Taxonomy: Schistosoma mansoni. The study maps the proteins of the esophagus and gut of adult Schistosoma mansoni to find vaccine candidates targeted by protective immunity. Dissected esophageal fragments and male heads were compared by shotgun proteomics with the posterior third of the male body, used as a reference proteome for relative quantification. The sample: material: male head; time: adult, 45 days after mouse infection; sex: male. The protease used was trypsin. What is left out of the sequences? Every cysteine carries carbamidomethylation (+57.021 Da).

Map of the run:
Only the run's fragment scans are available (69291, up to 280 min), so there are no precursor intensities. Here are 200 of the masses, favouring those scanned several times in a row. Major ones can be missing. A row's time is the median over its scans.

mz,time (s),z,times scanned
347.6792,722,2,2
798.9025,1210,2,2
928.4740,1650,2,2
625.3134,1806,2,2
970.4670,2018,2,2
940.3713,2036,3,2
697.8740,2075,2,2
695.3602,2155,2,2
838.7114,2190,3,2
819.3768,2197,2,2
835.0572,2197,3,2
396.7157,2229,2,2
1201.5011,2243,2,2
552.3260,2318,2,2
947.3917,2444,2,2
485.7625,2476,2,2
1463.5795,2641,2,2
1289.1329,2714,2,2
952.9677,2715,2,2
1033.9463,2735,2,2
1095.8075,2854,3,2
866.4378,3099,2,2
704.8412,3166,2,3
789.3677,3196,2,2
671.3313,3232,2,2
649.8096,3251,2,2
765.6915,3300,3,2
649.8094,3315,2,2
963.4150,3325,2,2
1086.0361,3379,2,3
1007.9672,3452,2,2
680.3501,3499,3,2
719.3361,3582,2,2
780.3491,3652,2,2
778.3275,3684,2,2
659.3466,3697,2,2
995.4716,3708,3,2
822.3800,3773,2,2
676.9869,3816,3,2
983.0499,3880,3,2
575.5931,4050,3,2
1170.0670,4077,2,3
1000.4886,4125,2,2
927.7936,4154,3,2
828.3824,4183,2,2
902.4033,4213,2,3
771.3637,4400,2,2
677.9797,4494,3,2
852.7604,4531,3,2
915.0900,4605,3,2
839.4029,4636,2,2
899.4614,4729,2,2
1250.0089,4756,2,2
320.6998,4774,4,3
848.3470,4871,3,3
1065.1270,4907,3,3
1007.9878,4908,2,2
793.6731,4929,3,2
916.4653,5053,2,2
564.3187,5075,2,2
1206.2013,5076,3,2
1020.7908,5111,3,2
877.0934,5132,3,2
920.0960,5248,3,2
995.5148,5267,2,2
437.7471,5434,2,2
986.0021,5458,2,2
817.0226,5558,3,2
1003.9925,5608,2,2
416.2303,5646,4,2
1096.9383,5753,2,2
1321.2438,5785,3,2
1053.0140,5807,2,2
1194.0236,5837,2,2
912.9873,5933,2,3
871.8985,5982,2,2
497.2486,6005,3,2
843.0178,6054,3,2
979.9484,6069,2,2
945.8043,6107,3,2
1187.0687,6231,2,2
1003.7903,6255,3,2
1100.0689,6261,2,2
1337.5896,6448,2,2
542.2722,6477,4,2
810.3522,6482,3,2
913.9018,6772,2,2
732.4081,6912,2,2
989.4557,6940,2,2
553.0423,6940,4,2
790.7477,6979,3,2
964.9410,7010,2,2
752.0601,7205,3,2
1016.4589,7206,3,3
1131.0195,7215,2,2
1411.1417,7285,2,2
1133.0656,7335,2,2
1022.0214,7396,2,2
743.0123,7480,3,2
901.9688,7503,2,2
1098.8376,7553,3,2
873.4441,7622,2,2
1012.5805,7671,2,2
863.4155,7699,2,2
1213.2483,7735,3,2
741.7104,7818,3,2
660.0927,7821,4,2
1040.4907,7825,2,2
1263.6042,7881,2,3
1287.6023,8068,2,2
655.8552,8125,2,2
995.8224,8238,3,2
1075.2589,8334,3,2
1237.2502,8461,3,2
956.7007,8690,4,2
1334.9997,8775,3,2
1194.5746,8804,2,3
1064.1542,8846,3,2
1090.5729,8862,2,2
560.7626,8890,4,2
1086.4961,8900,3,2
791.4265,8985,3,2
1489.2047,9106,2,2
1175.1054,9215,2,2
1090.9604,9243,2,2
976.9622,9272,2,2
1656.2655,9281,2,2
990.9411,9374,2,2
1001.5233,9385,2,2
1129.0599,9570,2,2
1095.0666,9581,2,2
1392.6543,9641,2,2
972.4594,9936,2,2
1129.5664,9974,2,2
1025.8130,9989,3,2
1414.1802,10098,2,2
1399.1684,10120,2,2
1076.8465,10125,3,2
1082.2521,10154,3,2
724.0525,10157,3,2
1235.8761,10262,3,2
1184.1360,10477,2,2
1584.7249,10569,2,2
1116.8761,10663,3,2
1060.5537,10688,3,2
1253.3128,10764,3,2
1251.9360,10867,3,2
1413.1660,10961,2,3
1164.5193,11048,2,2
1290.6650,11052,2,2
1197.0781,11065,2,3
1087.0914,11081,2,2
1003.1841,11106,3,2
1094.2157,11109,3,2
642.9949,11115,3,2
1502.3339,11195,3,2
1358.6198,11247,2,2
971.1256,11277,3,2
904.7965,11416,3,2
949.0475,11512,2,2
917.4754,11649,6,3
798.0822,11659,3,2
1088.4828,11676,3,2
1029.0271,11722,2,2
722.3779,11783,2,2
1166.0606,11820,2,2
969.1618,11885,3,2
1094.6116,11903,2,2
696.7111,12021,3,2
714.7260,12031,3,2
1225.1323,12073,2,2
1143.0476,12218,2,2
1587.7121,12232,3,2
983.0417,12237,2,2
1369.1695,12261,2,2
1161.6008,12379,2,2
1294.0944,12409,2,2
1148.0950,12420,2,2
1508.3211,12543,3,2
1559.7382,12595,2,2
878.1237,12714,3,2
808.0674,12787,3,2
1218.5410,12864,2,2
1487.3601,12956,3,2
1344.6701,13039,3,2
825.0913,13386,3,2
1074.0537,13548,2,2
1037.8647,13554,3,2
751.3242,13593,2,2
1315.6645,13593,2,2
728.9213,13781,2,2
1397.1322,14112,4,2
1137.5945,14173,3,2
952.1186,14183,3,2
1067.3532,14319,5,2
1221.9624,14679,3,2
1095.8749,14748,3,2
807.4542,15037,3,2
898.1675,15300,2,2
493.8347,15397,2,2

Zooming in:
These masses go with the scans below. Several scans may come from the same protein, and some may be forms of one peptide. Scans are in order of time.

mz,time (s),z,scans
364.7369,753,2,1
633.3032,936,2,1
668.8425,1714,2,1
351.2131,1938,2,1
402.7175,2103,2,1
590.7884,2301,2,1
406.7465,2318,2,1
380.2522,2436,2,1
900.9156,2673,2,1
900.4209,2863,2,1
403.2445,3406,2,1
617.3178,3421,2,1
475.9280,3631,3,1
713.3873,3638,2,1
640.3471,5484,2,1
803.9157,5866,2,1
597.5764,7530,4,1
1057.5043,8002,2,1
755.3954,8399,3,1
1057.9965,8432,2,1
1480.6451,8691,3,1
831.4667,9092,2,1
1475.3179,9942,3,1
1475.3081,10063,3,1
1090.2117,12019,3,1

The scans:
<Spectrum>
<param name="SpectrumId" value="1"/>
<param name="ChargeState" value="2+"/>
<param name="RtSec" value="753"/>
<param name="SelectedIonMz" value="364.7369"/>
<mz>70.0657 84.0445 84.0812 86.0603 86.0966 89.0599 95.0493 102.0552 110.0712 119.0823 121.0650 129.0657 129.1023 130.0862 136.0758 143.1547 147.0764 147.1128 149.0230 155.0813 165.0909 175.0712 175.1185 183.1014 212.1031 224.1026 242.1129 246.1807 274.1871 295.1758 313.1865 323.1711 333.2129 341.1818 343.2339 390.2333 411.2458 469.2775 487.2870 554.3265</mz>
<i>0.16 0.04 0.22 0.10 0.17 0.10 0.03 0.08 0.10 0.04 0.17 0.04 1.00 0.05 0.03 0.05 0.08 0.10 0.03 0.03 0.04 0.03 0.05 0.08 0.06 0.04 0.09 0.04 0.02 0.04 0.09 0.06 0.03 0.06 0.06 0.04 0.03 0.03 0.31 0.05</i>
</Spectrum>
Candidate: LKPGSVK (secure)
From: Transgelin (G4M0V2)
Assignments: y1-H2O+ at 129.1023; y5+ at 487.2870; imm K-NH3 at 84.0812; imm L/I at 86.0966; imm P at 70.0657; y1+ at 147.1128; PGS internal at 242.1129; PGSV internal at 341.1818; y1-NH3+ at 130.0862; PGS-H2O internal at 224.1026; y4+ at 390.2333; y2+ at 246.1807; y5-H2O+ at 469.2775; y3+ at 333.2129

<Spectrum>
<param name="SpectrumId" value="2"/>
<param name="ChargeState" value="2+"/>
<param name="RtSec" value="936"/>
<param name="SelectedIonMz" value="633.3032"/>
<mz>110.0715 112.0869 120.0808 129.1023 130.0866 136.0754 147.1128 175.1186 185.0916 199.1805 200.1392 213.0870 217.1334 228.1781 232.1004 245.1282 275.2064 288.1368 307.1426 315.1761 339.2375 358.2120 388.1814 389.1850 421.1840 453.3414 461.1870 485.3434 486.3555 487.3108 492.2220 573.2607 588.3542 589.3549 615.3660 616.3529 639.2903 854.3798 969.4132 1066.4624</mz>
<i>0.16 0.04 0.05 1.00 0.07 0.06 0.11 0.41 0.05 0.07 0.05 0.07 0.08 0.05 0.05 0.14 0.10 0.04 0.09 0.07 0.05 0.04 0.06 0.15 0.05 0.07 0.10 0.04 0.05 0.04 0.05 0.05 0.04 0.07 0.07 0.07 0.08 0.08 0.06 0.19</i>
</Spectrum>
Candidate: AKPDSQFANCK (secure)
From: Sodium/potassium ATPase1 beta subunit (C4PY08)
Assignments: y1-H2O+ at 129.1023; y9+ at 1066.4624; y1+ at 147.1128; y2+ at 307.1426; y5+ at 639.2903; y7+ at 854.3798; y1-NH3+ at 130.0866; y8+ at 969.4132; y4+ at 492.2220; b2+ at 200.1392; imm F at 120.0808; y3+ at 421.1840

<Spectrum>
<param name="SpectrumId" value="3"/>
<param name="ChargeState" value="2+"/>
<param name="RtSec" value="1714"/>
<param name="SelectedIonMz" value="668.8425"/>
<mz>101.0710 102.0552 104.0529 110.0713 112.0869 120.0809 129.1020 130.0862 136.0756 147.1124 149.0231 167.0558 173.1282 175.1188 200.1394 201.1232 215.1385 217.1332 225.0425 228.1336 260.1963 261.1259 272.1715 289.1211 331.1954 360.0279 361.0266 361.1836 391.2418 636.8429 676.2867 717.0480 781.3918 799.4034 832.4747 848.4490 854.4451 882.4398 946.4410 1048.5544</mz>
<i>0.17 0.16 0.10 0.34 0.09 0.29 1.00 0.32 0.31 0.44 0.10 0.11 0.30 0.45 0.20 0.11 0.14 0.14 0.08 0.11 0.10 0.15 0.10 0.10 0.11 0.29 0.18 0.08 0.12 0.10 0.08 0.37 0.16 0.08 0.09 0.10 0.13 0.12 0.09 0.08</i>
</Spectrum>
Candidate: RINENATM(+15.99)PFK (probable)
From: Transgelin (G4M0V2)
Assignments: y1-H2O+ at 129.1020; y1+ at 147.1124; y1-NH3+ at 130.0862; imm F at 120.0809; imm E at 102.0552; b7-H2O+ at 781.3918; y3+ at 391.2418; b8-CH4SO+ at 882.4398; prec-CH4SO++ at 636.8429; imm M at 104.0529; b8+ at 946.4410; imm R-NH3 at 112.0869; b7+ at 799.4034

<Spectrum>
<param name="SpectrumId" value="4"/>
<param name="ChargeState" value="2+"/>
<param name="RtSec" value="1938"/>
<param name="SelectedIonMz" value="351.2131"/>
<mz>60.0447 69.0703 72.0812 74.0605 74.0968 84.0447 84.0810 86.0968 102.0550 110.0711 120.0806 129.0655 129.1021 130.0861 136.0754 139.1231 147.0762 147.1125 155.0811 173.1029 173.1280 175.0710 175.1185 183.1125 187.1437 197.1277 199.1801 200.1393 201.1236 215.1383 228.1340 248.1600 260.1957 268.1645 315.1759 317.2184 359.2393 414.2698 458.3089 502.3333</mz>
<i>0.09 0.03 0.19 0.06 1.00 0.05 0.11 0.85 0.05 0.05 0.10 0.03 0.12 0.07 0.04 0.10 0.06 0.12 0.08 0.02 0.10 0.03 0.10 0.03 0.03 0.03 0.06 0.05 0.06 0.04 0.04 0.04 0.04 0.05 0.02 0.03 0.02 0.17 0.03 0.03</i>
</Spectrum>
Candidate: SSLPGLK (secure)
From: Xaa-Pro dipeptidase (A0A3Q0KJ07)
Assignments: imm L/I at 86.0968; y4+ at 414.2698; y1-H2O+ at 129.1021; y1+ at 147.1125; imm K-NH3 at 84.0810; a1+ at 60.0447; y1-NH3+ at 130.0861; a2+ at 147.0762; LPG internal at 268.1645; y2+ at 260.1957; y3+ at 317.2184; b2+ at 175.0710

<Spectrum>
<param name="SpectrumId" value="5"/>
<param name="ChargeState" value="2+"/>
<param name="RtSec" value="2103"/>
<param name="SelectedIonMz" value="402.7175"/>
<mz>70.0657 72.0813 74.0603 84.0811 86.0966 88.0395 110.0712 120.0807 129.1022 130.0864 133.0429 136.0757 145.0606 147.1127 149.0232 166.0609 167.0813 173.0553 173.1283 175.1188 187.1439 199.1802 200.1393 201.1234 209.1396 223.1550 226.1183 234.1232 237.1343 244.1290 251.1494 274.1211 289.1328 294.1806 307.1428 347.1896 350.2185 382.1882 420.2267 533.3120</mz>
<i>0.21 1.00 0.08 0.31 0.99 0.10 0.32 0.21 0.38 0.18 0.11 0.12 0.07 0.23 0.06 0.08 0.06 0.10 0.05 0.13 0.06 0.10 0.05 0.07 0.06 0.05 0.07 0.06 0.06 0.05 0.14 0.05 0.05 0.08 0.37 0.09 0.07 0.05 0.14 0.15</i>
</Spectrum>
Candidate: DGVLLCK (secure)
From: Transgelin (G4M0V2)
Assignments: imm V at 72.0813; imm L/I at 86.0966; y1-H2O+ at 129.1022; y2+ at 307.1428; imm K-NH3 at 84.0811; y1+ at 147.1127; y1-NH3+ at 130.0864; y4+ at 533.3120; y3+ at 420.2267; imm C(cam) at 133.0429; b2+ at 173.0553; a1+ at 88.0395; a2+ at 145.0606; a3+ at 244.1290; y2-H2O+ at 289.1328; LC internal at 274.1211

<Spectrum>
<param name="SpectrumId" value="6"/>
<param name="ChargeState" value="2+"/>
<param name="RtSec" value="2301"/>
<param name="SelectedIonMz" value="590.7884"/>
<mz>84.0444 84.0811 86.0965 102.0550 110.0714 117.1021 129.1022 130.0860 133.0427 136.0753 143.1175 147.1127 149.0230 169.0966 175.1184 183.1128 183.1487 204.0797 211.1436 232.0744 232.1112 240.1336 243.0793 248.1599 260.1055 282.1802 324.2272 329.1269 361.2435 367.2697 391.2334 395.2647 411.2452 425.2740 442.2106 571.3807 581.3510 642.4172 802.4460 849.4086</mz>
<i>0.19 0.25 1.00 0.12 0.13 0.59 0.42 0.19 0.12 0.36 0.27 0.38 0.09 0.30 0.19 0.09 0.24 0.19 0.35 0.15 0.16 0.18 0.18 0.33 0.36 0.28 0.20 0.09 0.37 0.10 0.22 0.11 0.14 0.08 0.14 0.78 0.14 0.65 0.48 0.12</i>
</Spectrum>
Candidate: INENATM(+15.99)PFK (uncertain)
From: Transgelin (G4M0V2), if the peptide is right
Assignments: imm L/I at 86.0965; y1-H2O+ at 129.1022; y1+ at 147.1127; imm K-NH3 at 84.0811; y3+ at 391.2334; y1-NH3+ at 130.0860; imm E-H2O at 84.0444; imm E at 102.0550

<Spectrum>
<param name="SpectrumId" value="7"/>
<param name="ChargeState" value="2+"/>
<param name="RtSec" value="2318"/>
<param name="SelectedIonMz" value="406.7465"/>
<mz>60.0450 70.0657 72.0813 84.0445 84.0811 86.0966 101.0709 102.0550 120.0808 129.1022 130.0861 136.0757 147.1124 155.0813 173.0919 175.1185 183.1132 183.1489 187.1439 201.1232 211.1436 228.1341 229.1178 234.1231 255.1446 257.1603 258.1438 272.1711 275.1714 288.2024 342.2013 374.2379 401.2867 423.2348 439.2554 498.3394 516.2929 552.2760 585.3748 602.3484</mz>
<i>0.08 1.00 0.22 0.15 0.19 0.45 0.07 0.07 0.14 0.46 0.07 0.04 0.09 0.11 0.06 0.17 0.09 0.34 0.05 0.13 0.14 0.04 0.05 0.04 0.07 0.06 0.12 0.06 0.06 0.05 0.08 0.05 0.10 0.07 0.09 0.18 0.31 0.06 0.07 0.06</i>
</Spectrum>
Candidate: PLLDVQK (uncertain)
From: Sodium/potassium ATPase1 beta subunit (C4PY08), if the peptide is right
Assignments: imm P at 70.0657; y1-H2O+ at 129.1022; imm L/I at 86.0966; a2+ at 183.1489; imm V at 72.0813; imm K-NH3 at 84.0811; imm Q-NH3 at 84.0445; b2+ at 211.1436; LD-CO internal at 201.1232; y2-NH3+ at 258.1438; b4+ at 439.2554; y1+ at 147.1124; LLD internal at 342.2013; imm Q at 101.0709; y1-NH3+ at 130.0861; y2-H2O+ at 257.1603; y5+ at 602.3484; y2+ at 275.1714; y3+ at 374.2379; LD internal at 229.1178; VQ internal at 228.1341

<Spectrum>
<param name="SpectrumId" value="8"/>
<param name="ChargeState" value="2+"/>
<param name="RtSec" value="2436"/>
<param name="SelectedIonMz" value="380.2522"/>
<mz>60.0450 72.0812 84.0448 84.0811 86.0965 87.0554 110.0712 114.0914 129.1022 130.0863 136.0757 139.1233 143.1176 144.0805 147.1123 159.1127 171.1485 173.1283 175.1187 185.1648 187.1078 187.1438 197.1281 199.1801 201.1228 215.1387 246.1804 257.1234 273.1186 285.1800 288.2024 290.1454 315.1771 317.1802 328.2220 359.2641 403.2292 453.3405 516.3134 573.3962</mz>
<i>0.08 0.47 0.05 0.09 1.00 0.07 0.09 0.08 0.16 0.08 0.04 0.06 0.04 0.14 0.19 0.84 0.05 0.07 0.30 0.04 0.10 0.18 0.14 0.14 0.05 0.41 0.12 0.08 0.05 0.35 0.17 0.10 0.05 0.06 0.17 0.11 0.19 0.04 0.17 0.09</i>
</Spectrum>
Candidate: SVTILVK (probable)
From: Sodium/potassium ATPase1 beta subunit (C4PY08)
Assignments: imm L/I at 86.0965; a2+ at 159.1127; imm V at 72.0812; TI internal at 215.1387; y1+ at 147.1123; TI-CO internal at 187.1438; y6-NH3++ at 328.2220; y1-H2O+ at 129.1022; TI-H2O internal at 197.1281; y2+ at 246.1804; y3+ at 359.2641; b2+ at 187.1078; y5+ at 573.3962; imm K-NH3 at 84.0811; y1-NH3+ at 130.0863; a1+ at 60.0450; VT-CO internal at 173.1283; VT internal at 201.1228

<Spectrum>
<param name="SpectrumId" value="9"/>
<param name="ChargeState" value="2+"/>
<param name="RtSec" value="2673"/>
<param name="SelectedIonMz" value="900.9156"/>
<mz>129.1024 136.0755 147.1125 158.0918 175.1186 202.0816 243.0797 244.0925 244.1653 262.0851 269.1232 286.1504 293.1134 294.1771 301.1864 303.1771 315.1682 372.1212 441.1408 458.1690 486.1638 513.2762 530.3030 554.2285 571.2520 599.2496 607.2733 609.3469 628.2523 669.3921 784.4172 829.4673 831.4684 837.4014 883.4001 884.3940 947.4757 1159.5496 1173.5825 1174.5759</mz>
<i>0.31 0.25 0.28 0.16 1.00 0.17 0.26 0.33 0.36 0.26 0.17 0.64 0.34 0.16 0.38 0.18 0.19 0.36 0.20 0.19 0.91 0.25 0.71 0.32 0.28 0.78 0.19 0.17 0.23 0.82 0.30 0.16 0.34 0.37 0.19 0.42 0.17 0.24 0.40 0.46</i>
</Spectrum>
Candidate: TCQTHPEYN(+0.98)GPTLGPK (secure)
From: Transgelin (G4M0V2)
Assignments: y7+ at 669.3921; y11+ 13C at 1174.5759; y11+ at 1173.5825; y3+ at 301.1864; y2+ at 244.1653; y1-H2O+ at 129.1024; y8+ at 784.4172; y1+ at 147.1125; b2+ at 262.0851; imm Y at 136.0755; b5+ at 628.2523; y9+ at 947.4757

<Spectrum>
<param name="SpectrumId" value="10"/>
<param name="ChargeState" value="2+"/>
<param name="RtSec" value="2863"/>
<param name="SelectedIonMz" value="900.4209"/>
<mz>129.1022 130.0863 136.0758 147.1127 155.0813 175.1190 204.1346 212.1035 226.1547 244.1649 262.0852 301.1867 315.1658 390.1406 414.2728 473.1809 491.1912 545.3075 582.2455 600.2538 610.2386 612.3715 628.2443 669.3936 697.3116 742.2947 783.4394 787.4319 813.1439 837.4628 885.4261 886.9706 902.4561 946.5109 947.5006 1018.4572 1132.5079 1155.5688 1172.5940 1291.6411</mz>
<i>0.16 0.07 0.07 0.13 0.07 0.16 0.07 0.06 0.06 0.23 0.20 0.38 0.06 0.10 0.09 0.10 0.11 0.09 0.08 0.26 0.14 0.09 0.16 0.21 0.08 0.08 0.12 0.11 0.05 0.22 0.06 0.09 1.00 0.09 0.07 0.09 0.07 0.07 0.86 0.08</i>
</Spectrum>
Against scan 9, this peptide measures about 0.99 Da lighter. The peaks in common include scan 9's b2+, b5+, y1+, y2+, y3+ and y7+. Moved by the same mass: scan 9's y8+ to 783.4394, y11+ to 1172.5940.
Candidate: TCQTHPEYNGPTLGPK (secure)
From: Transgelin (G4M0V2)
Assignments: y11+ at 1172.5940; y3+ at 301.1867; a5+ at 600.2538; y2+ at 244.1649; y7+ at 669.3936; b2+ at 262.0852; y1-H2O+ at 129.1022; b5+ at 628.2443; b5-H2O+ at 610.2386; y1+ at 147.1127; y8+ at 783.4394; b4+ at 491.1912; b3+ at 390.1406; b4-H2O+ at 473.1809; y4+ at 414.2728; y6+ at 612.3715; y12-H2O+ at 1291.6411; imm Y at 136.0758; y1-NH3+ at 130.0863; y11-NH3+ at 1155.5688; GP internal at 155.0813; y2-H2O+ at 226.1547

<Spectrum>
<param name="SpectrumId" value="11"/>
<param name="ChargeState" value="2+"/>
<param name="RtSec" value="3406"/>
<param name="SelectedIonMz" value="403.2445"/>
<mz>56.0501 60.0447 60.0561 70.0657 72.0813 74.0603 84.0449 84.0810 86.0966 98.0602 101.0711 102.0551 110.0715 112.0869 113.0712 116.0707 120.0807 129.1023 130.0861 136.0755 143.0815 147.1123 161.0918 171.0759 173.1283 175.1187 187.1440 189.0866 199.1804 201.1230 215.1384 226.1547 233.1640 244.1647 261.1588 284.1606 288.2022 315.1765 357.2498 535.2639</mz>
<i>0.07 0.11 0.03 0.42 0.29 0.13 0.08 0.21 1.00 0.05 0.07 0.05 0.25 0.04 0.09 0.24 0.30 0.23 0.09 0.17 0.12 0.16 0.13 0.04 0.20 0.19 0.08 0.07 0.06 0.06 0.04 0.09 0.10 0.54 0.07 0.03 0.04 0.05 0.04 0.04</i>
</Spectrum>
Candidate: STLFIPK (secure)
From: Xaa-Pro dipeptidase (A0A3Q0KJ07)
Assignments: imm L/I at 86.0966; y2+ at 244.1647; imm P at 70.0657; imm F at 120.0807; y1-H2O+ at 129.1023; imm K-NH3 at 84.0810; y1+ at 147.1123; imm T at 74.0603; a2+ at 161.0918; a1+ at 60.0447; LF-CO internal at 233.1640; y2-H2O+ at 226.1547; y1-NH3+ at 130.0861; TL-CO internal at 187.1440; LF internal at 261.1588; b2+ at 189.0866; TL internal at 215.1384; b2-H2O+ at 171.0759; y3+ at 357.2498; b3-H2O+ at 284.1606

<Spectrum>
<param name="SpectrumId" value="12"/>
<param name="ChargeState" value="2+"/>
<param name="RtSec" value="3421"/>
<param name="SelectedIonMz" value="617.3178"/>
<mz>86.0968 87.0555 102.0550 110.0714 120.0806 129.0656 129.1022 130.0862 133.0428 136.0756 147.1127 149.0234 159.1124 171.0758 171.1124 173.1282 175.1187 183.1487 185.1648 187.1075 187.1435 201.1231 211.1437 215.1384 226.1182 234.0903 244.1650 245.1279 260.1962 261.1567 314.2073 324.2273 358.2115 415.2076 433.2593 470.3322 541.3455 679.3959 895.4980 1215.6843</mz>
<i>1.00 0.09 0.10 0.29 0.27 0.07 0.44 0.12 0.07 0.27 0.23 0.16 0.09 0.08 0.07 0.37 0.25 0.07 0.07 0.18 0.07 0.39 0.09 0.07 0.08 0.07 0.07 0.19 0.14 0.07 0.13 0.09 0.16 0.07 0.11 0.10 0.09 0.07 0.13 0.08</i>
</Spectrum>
Candidate: CTISNVLNANK (uncertain)
From: Sodium/potassium ATPase1 beta subunit (C4PY08), if the peptide is right
Assignments: imm L/I at 86.0968; y1-H2O+ at 129.1022; y1+ at 147.1127; y1-NH3+ at 130.0862; imm N at 87.0555; a2+ at 234.0903; y2+ at 261.1567; a1+ at 133.0428

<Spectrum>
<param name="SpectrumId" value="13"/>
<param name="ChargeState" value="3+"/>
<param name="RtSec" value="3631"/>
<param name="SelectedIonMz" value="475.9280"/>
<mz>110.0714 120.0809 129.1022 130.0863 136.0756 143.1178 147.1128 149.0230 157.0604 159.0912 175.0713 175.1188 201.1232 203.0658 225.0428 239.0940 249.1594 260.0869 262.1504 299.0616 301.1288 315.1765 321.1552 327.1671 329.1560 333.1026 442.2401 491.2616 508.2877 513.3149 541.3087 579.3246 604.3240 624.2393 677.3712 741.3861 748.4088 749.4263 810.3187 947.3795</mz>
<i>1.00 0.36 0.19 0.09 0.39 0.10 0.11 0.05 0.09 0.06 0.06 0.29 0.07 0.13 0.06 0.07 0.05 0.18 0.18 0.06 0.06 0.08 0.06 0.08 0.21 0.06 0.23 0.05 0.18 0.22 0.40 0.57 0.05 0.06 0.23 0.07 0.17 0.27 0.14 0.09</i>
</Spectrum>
Candidate: RGDLVHAGFANLR (secure)
From: Protein phosphatase methylesterase 1 (S33 family) (A0A3Q0KVD4)
Assignments: imm H at 110.0714; b5+ at 541.3087; imm F at 120.0809; y1+ at 175.1188; b4+ at 442.2401; y6+ at 677.3712; a5+ at 513.3149; b3+ at 329.1560; b5-H2O++ at 262.1504; y7+ at 748.4088

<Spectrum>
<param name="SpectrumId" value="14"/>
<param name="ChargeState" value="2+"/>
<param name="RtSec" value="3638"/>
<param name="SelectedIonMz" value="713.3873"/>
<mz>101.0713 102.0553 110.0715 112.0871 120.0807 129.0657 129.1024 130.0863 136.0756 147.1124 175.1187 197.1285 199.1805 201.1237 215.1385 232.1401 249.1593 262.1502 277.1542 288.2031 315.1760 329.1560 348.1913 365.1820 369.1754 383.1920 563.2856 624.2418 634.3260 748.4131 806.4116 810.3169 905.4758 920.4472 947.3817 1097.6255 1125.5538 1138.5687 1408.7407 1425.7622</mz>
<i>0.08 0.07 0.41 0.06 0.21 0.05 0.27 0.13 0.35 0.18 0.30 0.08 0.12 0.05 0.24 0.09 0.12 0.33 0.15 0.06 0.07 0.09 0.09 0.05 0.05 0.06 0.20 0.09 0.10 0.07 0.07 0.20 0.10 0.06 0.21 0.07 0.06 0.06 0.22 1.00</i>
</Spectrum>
The same neutral mass as scan 13, in a different charge state and at about the same time. Recurring here: scan 13's b3+, y1+ and y7+.
Candidate: RGDLVHAGFANLR (probable)
From: Protein phosphatase methylesterase 1 (S33 family) (A0A3Q0KVD4)
Assignments: prec+ at 1425.7622; imm H at 110.0715; y1+ at 175.1187; imm F at 120.0807; b3+ at 329.1560; y7+ at 748.4131; b8+ at 806.4116; y10+ at 1097.6255; b11+ at 1138.5687; y2+ at 288.2031; imm R-NH3 at 112.0871
Likely co-fragmented peptide: IYAMHWCSDSR, charge 2, m/z 713.31; its peaks: y2+ at 262.1502; b2+ at 277.1542; b3+ at 348.1913; y5+ at 624.2418; y6+ at 810.3169; y7+ at 947.3817

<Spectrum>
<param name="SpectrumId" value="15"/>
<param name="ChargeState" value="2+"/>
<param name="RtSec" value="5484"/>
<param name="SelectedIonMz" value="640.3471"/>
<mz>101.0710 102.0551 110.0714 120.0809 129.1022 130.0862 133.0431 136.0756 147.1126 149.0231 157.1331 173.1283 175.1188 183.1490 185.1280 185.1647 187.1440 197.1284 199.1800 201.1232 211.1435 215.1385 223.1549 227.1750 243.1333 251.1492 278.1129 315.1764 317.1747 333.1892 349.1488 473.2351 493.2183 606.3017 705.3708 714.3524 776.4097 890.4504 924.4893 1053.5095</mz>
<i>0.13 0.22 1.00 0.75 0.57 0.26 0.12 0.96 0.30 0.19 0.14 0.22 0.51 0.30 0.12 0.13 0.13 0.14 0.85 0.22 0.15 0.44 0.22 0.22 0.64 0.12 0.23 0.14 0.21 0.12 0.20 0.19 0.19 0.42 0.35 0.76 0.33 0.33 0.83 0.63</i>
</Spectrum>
Candidate: LIYNAVLCASR (secure)
From: Xaa-Pro dipeptidase (A0A3Q0KJ07)
Assignments: imm Y at 136.0756; a2+ at 199.1800; y9+ at 1053.5095; y1+ at 175.1188; y5+ at 606.3017; y6+ at 705.3708; y8+ at 890.4504; y7+ at 776.4097; b2+ at 227.1750; YNA internal at 349.1488; y4+ at 493.2183; y3-H2O+ at 315.1764; imm C(cam) at 133.0431; y3+ at 333.1892

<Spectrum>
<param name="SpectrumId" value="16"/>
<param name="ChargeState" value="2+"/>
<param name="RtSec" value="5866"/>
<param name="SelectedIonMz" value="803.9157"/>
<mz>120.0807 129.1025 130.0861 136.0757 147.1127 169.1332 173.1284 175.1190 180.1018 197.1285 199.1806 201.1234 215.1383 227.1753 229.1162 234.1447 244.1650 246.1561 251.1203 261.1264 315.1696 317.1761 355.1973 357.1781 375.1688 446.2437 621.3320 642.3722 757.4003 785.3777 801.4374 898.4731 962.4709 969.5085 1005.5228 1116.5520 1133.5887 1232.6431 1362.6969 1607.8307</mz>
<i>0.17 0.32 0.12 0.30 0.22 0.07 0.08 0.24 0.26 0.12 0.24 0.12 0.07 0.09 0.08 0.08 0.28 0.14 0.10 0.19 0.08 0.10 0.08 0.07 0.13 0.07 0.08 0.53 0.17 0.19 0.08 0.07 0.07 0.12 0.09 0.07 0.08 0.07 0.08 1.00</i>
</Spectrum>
Candidate: LM(+15.99)NVQYVEQLEPK (probable)
From: Protein phosphatase methylesterase 1 (S33 family) (A0A3Q0KVD4)
Assignments: y1-H2O+ at 129.1025; imm Y at 136.0757; y2+ at 244.1650; y1+ at 147.1127; b2+ at 261.1264; b3+ at 375.1688; y1-NH3+ at 130.0861; b2-CH4SO+ at 197.1285; y8+ at 1005.5228; y9+ at 1133.5887; y3-H2O+ at 355.1973; y9-NH3+ at 1116.5520; VEQ internal at 357.1781; y10+ at 1232.6431

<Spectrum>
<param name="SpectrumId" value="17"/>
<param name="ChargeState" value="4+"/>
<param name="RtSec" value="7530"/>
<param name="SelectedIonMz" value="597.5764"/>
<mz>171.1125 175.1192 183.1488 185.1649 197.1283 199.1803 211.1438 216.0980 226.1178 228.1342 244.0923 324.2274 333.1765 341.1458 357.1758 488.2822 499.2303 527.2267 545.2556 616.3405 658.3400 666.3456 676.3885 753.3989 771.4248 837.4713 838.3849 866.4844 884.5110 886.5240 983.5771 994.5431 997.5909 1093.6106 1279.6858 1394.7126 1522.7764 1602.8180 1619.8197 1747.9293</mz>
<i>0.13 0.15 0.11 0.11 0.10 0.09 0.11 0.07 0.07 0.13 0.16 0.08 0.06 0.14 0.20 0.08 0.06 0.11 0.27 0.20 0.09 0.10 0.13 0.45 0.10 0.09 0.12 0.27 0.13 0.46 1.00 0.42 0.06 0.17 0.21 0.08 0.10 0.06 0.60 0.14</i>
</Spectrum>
Candidate: AVLNEIKPGADWVQLHQLAER (secure)
From: Xaa-Pro dipeptidase (A0A3Q0KJ07)
Assignments: y14+ at 1619.8197; y6+ at 753.3989; y8+ at 994.5431; y7+ at 866.4844; y10+ at 1279.6858; LNE internal at 357.1758; y5+ at 616.3405; y9+ at 1093.6106; NE internal at 244.0923; y1+ at 175.1192; PGAD internal at 341.1458; y15+ at 1747.9293; b2+ at 171.1125; LN internal at 228.1342; PGADW internal at 527.2267; y13+ at 1522.7764; y11+ at 1394.7126; y4+ at 488.2822; NE-CO internal at 216.0980; PGA internal at 226.1178

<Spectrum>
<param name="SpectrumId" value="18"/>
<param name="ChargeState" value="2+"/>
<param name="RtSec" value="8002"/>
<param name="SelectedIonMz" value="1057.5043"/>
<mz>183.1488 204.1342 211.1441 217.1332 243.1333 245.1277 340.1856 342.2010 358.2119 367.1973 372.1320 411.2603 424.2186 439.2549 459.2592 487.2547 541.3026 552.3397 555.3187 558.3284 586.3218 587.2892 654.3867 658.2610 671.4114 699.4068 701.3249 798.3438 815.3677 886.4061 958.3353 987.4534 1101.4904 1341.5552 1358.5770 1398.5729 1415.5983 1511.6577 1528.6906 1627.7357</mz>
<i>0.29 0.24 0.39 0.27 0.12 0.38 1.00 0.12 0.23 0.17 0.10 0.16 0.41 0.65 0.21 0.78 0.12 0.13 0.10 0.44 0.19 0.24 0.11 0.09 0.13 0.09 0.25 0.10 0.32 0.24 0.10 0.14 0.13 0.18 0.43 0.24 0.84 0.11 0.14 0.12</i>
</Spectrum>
Candidate: FPLEVLGPCNTANNYGYGK (secure)
From: Sodium/potassium ATPase1 beta subunit (C4PY08)
Assignments: PLE internal at 340.1856; y13+ at 1415.5983; b4+ at 487.2547; PLEV internal at 439.2549; a5+ at 558.3284; y12+ at 1358.5770; y4+ at 424.2186; PL internal at 211.1441; b2+ at 245.1277; y7+ at 815.3677; PL-CO internal at 183.1488; a2+ at 217.1332; y6+ at 701.3249; y8+ at 886.4061; y2+ at 204.1342; y13-NH3+ at 1398.5729; b3+ at 358.2119; a4+ at 459.2592; b5+ at 586.3218; y12-NH3+ at 1341.5552; y3+ at 367.1973; y9+ at 987.4534; y14+ at 1528.6906; a6+ at 671.4114; PLEVL internal at 552.3397; y10+ at 1101.4904; LEV internal at 342.2010; LE internal at 243.1333; y14-NH3+ at 1511.6577; y7-NH3+ at 798.3438; PCN internal at 372.1320; b6+ at 699.4068; PCNTAN internal at 658.2610

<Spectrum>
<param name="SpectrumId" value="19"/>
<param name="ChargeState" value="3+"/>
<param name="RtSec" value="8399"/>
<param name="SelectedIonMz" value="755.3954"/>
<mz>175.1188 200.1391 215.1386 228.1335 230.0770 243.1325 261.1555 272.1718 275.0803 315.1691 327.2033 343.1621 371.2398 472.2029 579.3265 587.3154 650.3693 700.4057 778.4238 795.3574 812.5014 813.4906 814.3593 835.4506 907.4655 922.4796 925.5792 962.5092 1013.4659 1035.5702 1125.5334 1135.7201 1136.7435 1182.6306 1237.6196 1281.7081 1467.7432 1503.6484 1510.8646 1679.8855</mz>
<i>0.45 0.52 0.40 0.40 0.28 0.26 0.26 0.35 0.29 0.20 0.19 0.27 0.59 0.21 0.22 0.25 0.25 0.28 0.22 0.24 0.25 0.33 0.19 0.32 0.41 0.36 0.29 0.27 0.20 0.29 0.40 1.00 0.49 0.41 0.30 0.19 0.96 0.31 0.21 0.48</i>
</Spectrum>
Candidate: IEDNIIVTETGHELLTDVPR (secure)
From: Xaa-Pro dipeptidase (A0A3Q0KJ07)
Assignments: y13+ at 1467.7432; y3+ at 371.2398; y15+ at 1679.8855; y1+ at 175.1188; a2+ at 215.1386; y2+ at 272.1718; y7+ at 813.4906; y6+ at 700.4057; DNI internal at 343.1621; b2+ at 243.1325; y5+ at 587.3154; b4+ at 472.2029
Likely co-fragmented peptide: LSNHEVDFAQSMEQALQYR, charge 3, m/z 756.02; its peaks: y4+ at 579.3265; y6+ at 778.4238; b7+ at 795.3574; y7+ at 907.4655; b9+ at 1013.4659; y9+ at 1125.5334

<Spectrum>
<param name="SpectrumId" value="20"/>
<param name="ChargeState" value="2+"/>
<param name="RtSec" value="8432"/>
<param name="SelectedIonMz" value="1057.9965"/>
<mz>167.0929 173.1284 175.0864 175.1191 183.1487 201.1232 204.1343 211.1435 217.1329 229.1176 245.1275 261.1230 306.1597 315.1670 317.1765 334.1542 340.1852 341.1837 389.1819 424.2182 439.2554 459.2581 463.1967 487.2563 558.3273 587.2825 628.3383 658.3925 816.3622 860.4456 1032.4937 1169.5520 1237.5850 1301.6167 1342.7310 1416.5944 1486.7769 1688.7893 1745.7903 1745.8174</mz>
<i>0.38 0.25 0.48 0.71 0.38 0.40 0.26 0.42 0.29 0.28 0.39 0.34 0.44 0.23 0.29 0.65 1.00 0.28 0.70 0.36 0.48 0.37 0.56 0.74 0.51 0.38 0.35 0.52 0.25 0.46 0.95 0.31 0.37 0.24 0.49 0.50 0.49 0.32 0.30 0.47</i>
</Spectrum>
Relative to scan 18, this peptide measures about 0.98 Da heavier. Shared peaks include that scan's b2+, b4+, y2+ and y4+. Moved by the same mass: that scan's y7+ to 816.3622, y13+ to 1416.5944.
Candidate: FPLEVLGPCNTANN(+0.98)YGYGK (favoured); FPLEVLGPCNTAN(+0.98)NYGYGK (outside chance)
Too few site-determining ions to place the modification firmly.
From: Sodium/potassium ATPase1 beta subunit (C4PY08)
Assignments, taking the likeliest candidate: b4+ at 487.2563; y13+ at 1416.5944; b2+ at 245.1275; y5+ at 587.2825; a4+ at 459.2581; y4+ at 424.2182; a2+ at 217.1329; y2+ at 204.1343; y7+ at 816.3622

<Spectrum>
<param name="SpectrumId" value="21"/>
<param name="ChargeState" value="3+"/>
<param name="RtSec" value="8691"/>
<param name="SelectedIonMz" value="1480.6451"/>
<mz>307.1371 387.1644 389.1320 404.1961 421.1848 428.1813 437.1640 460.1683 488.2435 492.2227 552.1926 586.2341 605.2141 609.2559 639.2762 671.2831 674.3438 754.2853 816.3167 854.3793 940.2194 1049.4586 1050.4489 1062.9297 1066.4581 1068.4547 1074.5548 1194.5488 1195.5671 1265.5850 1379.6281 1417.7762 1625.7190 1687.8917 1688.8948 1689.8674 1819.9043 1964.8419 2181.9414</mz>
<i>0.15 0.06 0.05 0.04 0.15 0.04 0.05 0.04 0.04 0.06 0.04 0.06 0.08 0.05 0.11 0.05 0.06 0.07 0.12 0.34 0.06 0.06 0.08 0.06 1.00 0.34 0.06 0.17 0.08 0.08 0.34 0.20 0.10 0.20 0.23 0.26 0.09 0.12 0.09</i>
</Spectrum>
Compared with scan 2, this peptide measures about 3174.32 Da heavier. Recurring here: that scan's y3+, y4+, y7+ and y9+.
Candidate: YSADDAQTYLPYTQNM(+15.99)DAYLDTYNQVNAKPDSQFANCK (uncertain)
From: Sodium/potassium ATPase1 beta subunit (C4PY08), if the peptide is right
Assignments: y9+ at 1066.4581; y12+ at 1379.6281; y7+ at 854.3793; y10+ at 1194.5488; y3+ at 421.1848; b6-H2O+ at 605.2141; y11+ at 1265.5850; y4+ at 492.2227; b4+ at 437.1640; SADD internal at 389.1320; b5+ at 552.1926

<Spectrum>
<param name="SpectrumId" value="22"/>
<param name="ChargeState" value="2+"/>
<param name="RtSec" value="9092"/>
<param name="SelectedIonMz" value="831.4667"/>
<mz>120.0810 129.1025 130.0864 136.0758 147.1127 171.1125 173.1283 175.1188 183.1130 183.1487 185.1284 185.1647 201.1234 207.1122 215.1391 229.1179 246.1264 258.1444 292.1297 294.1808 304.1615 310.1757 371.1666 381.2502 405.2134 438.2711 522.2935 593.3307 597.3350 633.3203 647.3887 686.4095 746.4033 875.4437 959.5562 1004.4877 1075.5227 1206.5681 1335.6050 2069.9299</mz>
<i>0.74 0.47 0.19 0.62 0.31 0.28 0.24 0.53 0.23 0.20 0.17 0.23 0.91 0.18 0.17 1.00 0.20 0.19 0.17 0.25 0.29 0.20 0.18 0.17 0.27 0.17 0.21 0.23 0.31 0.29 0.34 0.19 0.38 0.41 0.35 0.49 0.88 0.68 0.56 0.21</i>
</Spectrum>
Candidate: LGQAGYLGPIVAVEFK (probable)
From: Sodium/potassium ATPase1 beta subunit (C4PY08)
Assignments: imm F at 120.0810; imm Y at 136.0758; y1-H2O+ at 129.1025; y9+ at 959.5562; y1+ at 147.1127; b2+ at 171.1125; y3-H2O+ at 405.2134; y2+ at 294.1808; y5+ at 593.3307; y4+ at 522.2935; y1-NH3+ at 130.0864; LGPI internal at 381.2502; AGY internal at 292.1297

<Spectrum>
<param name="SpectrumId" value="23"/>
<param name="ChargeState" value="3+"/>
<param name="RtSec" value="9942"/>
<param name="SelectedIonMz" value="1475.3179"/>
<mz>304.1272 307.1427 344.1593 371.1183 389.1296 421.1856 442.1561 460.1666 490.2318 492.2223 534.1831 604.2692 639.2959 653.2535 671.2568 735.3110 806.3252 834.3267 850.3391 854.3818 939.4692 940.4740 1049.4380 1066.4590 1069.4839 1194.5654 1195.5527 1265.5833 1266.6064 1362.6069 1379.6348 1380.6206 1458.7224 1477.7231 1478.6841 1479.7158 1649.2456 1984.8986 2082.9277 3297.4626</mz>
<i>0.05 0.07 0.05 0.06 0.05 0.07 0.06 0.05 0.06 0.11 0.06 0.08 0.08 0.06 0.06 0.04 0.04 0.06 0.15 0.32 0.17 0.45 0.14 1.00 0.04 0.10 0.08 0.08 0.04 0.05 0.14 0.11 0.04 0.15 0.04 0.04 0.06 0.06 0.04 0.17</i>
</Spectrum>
Compared with scan 2, this peptide measures about 3158.34 Da heavier. Recurring here: that scan's y2+, y3+, y4+, y5+, y7+ and y9+.
Candidate: YSADDAQTYLPYTQNMDAYLDTYNQVNAKPDSQFANCK (probable)
From: Sodium/potassium ATPase1 beta subunit (C4PY08)
Assignments: y9+ at 1066.4590; y7+ at 854.3818; y9-NH3+ at 1049.4380; y12+ at 1379.6348; y4+ at 492.2223; y10+ at 1194.5654; y5+ at 639.2959; PYTQN internal at 604.2692; y11+ at 1265.5833; y2+ at 307.1427; y3+ at 421.1856; y17+ at 1984.8986; PYTQ internal at 490.2318; b8-H2O+ at 834.3267; b5-H2O+ at 534.1831; y12-NH3+ at 1362.6069; SADD internal at 389.1296; b3-H2O+ at 304.1272; PYTQNM internal at 735.3110; y18-NH3+ at 2082.9277

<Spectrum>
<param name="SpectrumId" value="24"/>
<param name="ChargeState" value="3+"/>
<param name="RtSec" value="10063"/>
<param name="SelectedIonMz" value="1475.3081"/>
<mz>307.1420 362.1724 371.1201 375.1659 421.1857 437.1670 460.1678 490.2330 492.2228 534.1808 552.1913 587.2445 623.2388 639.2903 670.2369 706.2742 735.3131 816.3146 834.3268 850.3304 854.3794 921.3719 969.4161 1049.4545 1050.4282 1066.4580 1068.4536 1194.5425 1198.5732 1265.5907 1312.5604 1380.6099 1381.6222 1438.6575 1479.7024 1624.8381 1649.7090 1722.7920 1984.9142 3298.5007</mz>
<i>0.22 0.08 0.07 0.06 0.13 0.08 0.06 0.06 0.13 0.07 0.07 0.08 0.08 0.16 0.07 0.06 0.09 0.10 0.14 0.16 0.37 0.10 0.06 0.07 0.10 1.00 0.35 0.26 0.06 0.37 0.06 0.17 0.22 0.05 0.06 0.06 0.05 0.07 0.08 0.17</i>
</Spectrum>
Same precursor as scan 23, but 2 min later. The peaks in common include scan 23's y2+, y3+, y4+, y5+, y7+, y9+, y11+ and y17+.
Candidate: YSADDAQTYLPYTQNMDAYLDTYNQVNAKPDSQFANCK (probable)
From: Sodium/potassium ATPase1 beta subunit (C4PY08)
Assignments: y9+ at 1066.4580; y11+ at 1265.5907; y7+ at 854.3794; y2+ at 307.1420; y5+ at 639.2903; b8-H2O+ at 834.3268; y4+ at 492.2228; y3+ at 421.1857; PYTQNM internal at 735.3131; PYT internal at 362.1724; y17+ at 1984.9142; b4+ at 437.1670; b5-H2O+ at 534.1808; b5+ at 552.1913; y8+ at 969.4161

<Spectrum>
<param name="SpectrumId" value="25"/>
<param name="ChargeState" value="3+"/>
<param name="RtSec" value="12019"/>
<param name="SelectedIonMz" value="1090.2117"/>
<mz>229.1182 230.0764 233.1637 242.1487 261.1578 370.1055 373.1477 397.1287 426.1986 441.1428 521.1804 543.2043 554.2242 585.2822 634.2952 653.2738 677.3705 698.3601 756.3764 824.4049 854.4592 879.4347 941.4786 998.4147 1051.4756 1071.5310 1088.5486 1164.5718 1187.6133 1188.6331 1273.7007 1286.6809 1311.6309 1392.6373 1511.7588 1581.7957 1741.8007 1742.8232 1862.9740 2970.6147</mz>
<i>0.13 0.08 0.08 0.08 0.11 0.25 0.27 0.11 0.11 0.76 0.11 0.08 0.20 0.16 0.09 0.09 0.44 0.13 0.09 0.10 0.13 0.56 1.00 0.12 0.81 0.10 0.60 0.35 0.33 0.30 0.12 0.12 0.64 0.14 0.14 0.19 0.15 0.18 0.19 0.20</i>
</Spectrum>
Candidate: SFVHNLSGVFVVLQGGTNTFLGDSDAANVFR (probable)
From: Xaa-Pro dipeptidase (A0A3Q0KJ07)
Assignments: b9+ at 941.4786; y10+ at 1051.4756; y12+ at 1311.6309; b10+ at 1088.5486; y8+ at 879.4347; y6+ at 677.3705; y11+ at 1164.5718; b11+ at 1187.6133; b5+ at 585.2822; y17+ at 1741.8007; b6+ at 698.3601; b12+ at 1286.6809; FL internal at 261.1578; b10-NH3+ at 1071.5310; b8-H2O+ at 824.4049; LQ internal at 242.1487; FL-CO internal at 233.1637

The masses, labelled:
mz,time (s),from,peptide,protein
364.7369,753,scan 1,LKPGSVK,Transgelin (G4M0V2)
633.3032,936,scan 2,AKPDSQFANCK,Sodium/potassium ATPase1 beta subunit (C4PY08)
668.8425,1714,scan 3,RINENATM(+15.99)PFK,Transgelin (G4M0V2)
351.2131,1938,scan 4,SSLPGLK,Xaa-Pro dipeptidase (A0A3Q0KJ07)
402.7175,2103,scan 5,DGVLLCK,Transgelin (G4M0V2)
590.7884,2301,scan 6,INENATM(+15.99)PFK (uncertain),"Transgelin (G4M0V2), if the peptide is right"
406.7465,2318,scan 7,PLLDVQK (uncertain),"Sodium/potassium ATPase1 beta subunit (C4PY08), if the peptide is right"
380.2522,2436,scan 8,SVTILVK,Sodium/potassium ATPase1 beta subunit (C4PY08)
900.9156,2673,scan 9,TCQTHPEYN(+0.98)GPTLGPK,Transgelin (G4M0V2)
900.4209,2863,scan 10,TCQTHPEYNGPTLGPK,Transgelin (G4M0V2)
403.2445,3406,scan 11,STLFIPK,Xaa-Pro dipeptidase (A0A3Q0KJ07)
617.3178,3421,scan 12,CTISNVLNANK (uncertain),"Sodium/potassium ATPase1 beta subunit (C4PY08), if the peptide is right"
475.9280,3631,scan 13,RGDLVHAGFANLR,Protein phosphatase methylesterase 1 (S33 family) (A0A3Q0KVD4)
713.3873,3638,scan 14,RGDLVHAGFANLR,Protein phosphatase methylesterase 1 (S33 family) (A0A3Q0KVD4)
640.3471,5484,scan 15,LIYNAVLCASR,Xaa-Pro dipeptidase (A0A3Q0KJ07)
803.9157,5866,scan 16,LM(+15.99)NVQYVEQLEPK,Protein phosphatase methylesterase 1 (S33 family) (A0A3Q0KVD4)
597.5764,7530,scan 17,AVLNEIKPGADWVQLHQLAER,Xaa-Pro dipeptidase (A0A3Q0KJ07)
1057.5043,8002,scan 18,FPLEVLGPCNTANNYGYGK,Sodium/potassium ATPase1 beta subunit (C4PY08)
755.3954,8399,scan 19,IEDNIIVTETGHELLTDVPR,Xaa-Pro dipeptidase (A0A3Q0KJ07)
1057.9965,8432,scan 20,FPLEVLGPCNTANN(+0.98)YGYGK (site uncertain),Sodium/potassium ATPase1 beta subunit (C4PY08)
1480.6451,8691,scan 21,YSADDAQTYLPYTQNM(+15.99)DAYLDTYNQVNAKPDSQFANCK (uncertain),"Sodium/potassium ATPase1 beta subunit (C4PY08), if the peptide is right"
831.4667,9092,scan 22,LGQAGYLGPIVAVEFK,Sodium/potassium ATPase1 beta subunit (C4PY08)
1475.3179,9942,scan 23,YSADDAQTYLPYTQNMDAYLDTYNQVNAKPDSQFANCK,Sodium/potassium ATPase1 beta subunit (C4PY08)
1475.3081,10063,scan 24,YSADDAQTYLPYTQNMDAYLDTYNQVNAKPDSQFANCK,Sodium/potassium ATPase1 beta subunit (C4PY08)
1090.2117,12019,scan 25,SFVHNLSGVFVVLQGGTNTFLGDSDAANVFR,Xaa-Pro dipeptidase (A0A3Q0KJ07)

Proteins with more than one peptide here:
- Scans 1, 3, 5, 9 and 10: 4 peptides of Transgelin (G4M0V2). These scans cover residues 54-60, 65-82 and 129-144 of its 190 residues. Scan 6 may belong here too.
- Scans 2, 8, 18, 20, 22, 23 and 24: 5 peptides of Sodium/potassium ATPase1 beta subunit (C4PY08). These scans cover residues 106-143, 158-176, 246-261 and 266-272 of its 293 residues. Scans 7, 12 and 21 may belong here too.
- Scans 4, 11, 15, 17, 19 and 25: 6 peptides of Xaa-Pro dipeptidase (A0A3Q0KJ07). These scans cover residues 49-79, 106-112, 317-348, 403-409 and 465-484 of its 503 residues.
- Scans 13, 14 and 16: 2 peptides of Protein phosphatase methylesterase 1 (S33 family) (A0A3Q0KVD4). These scans cover residues 43-55 and 239-251 of its 389 residues.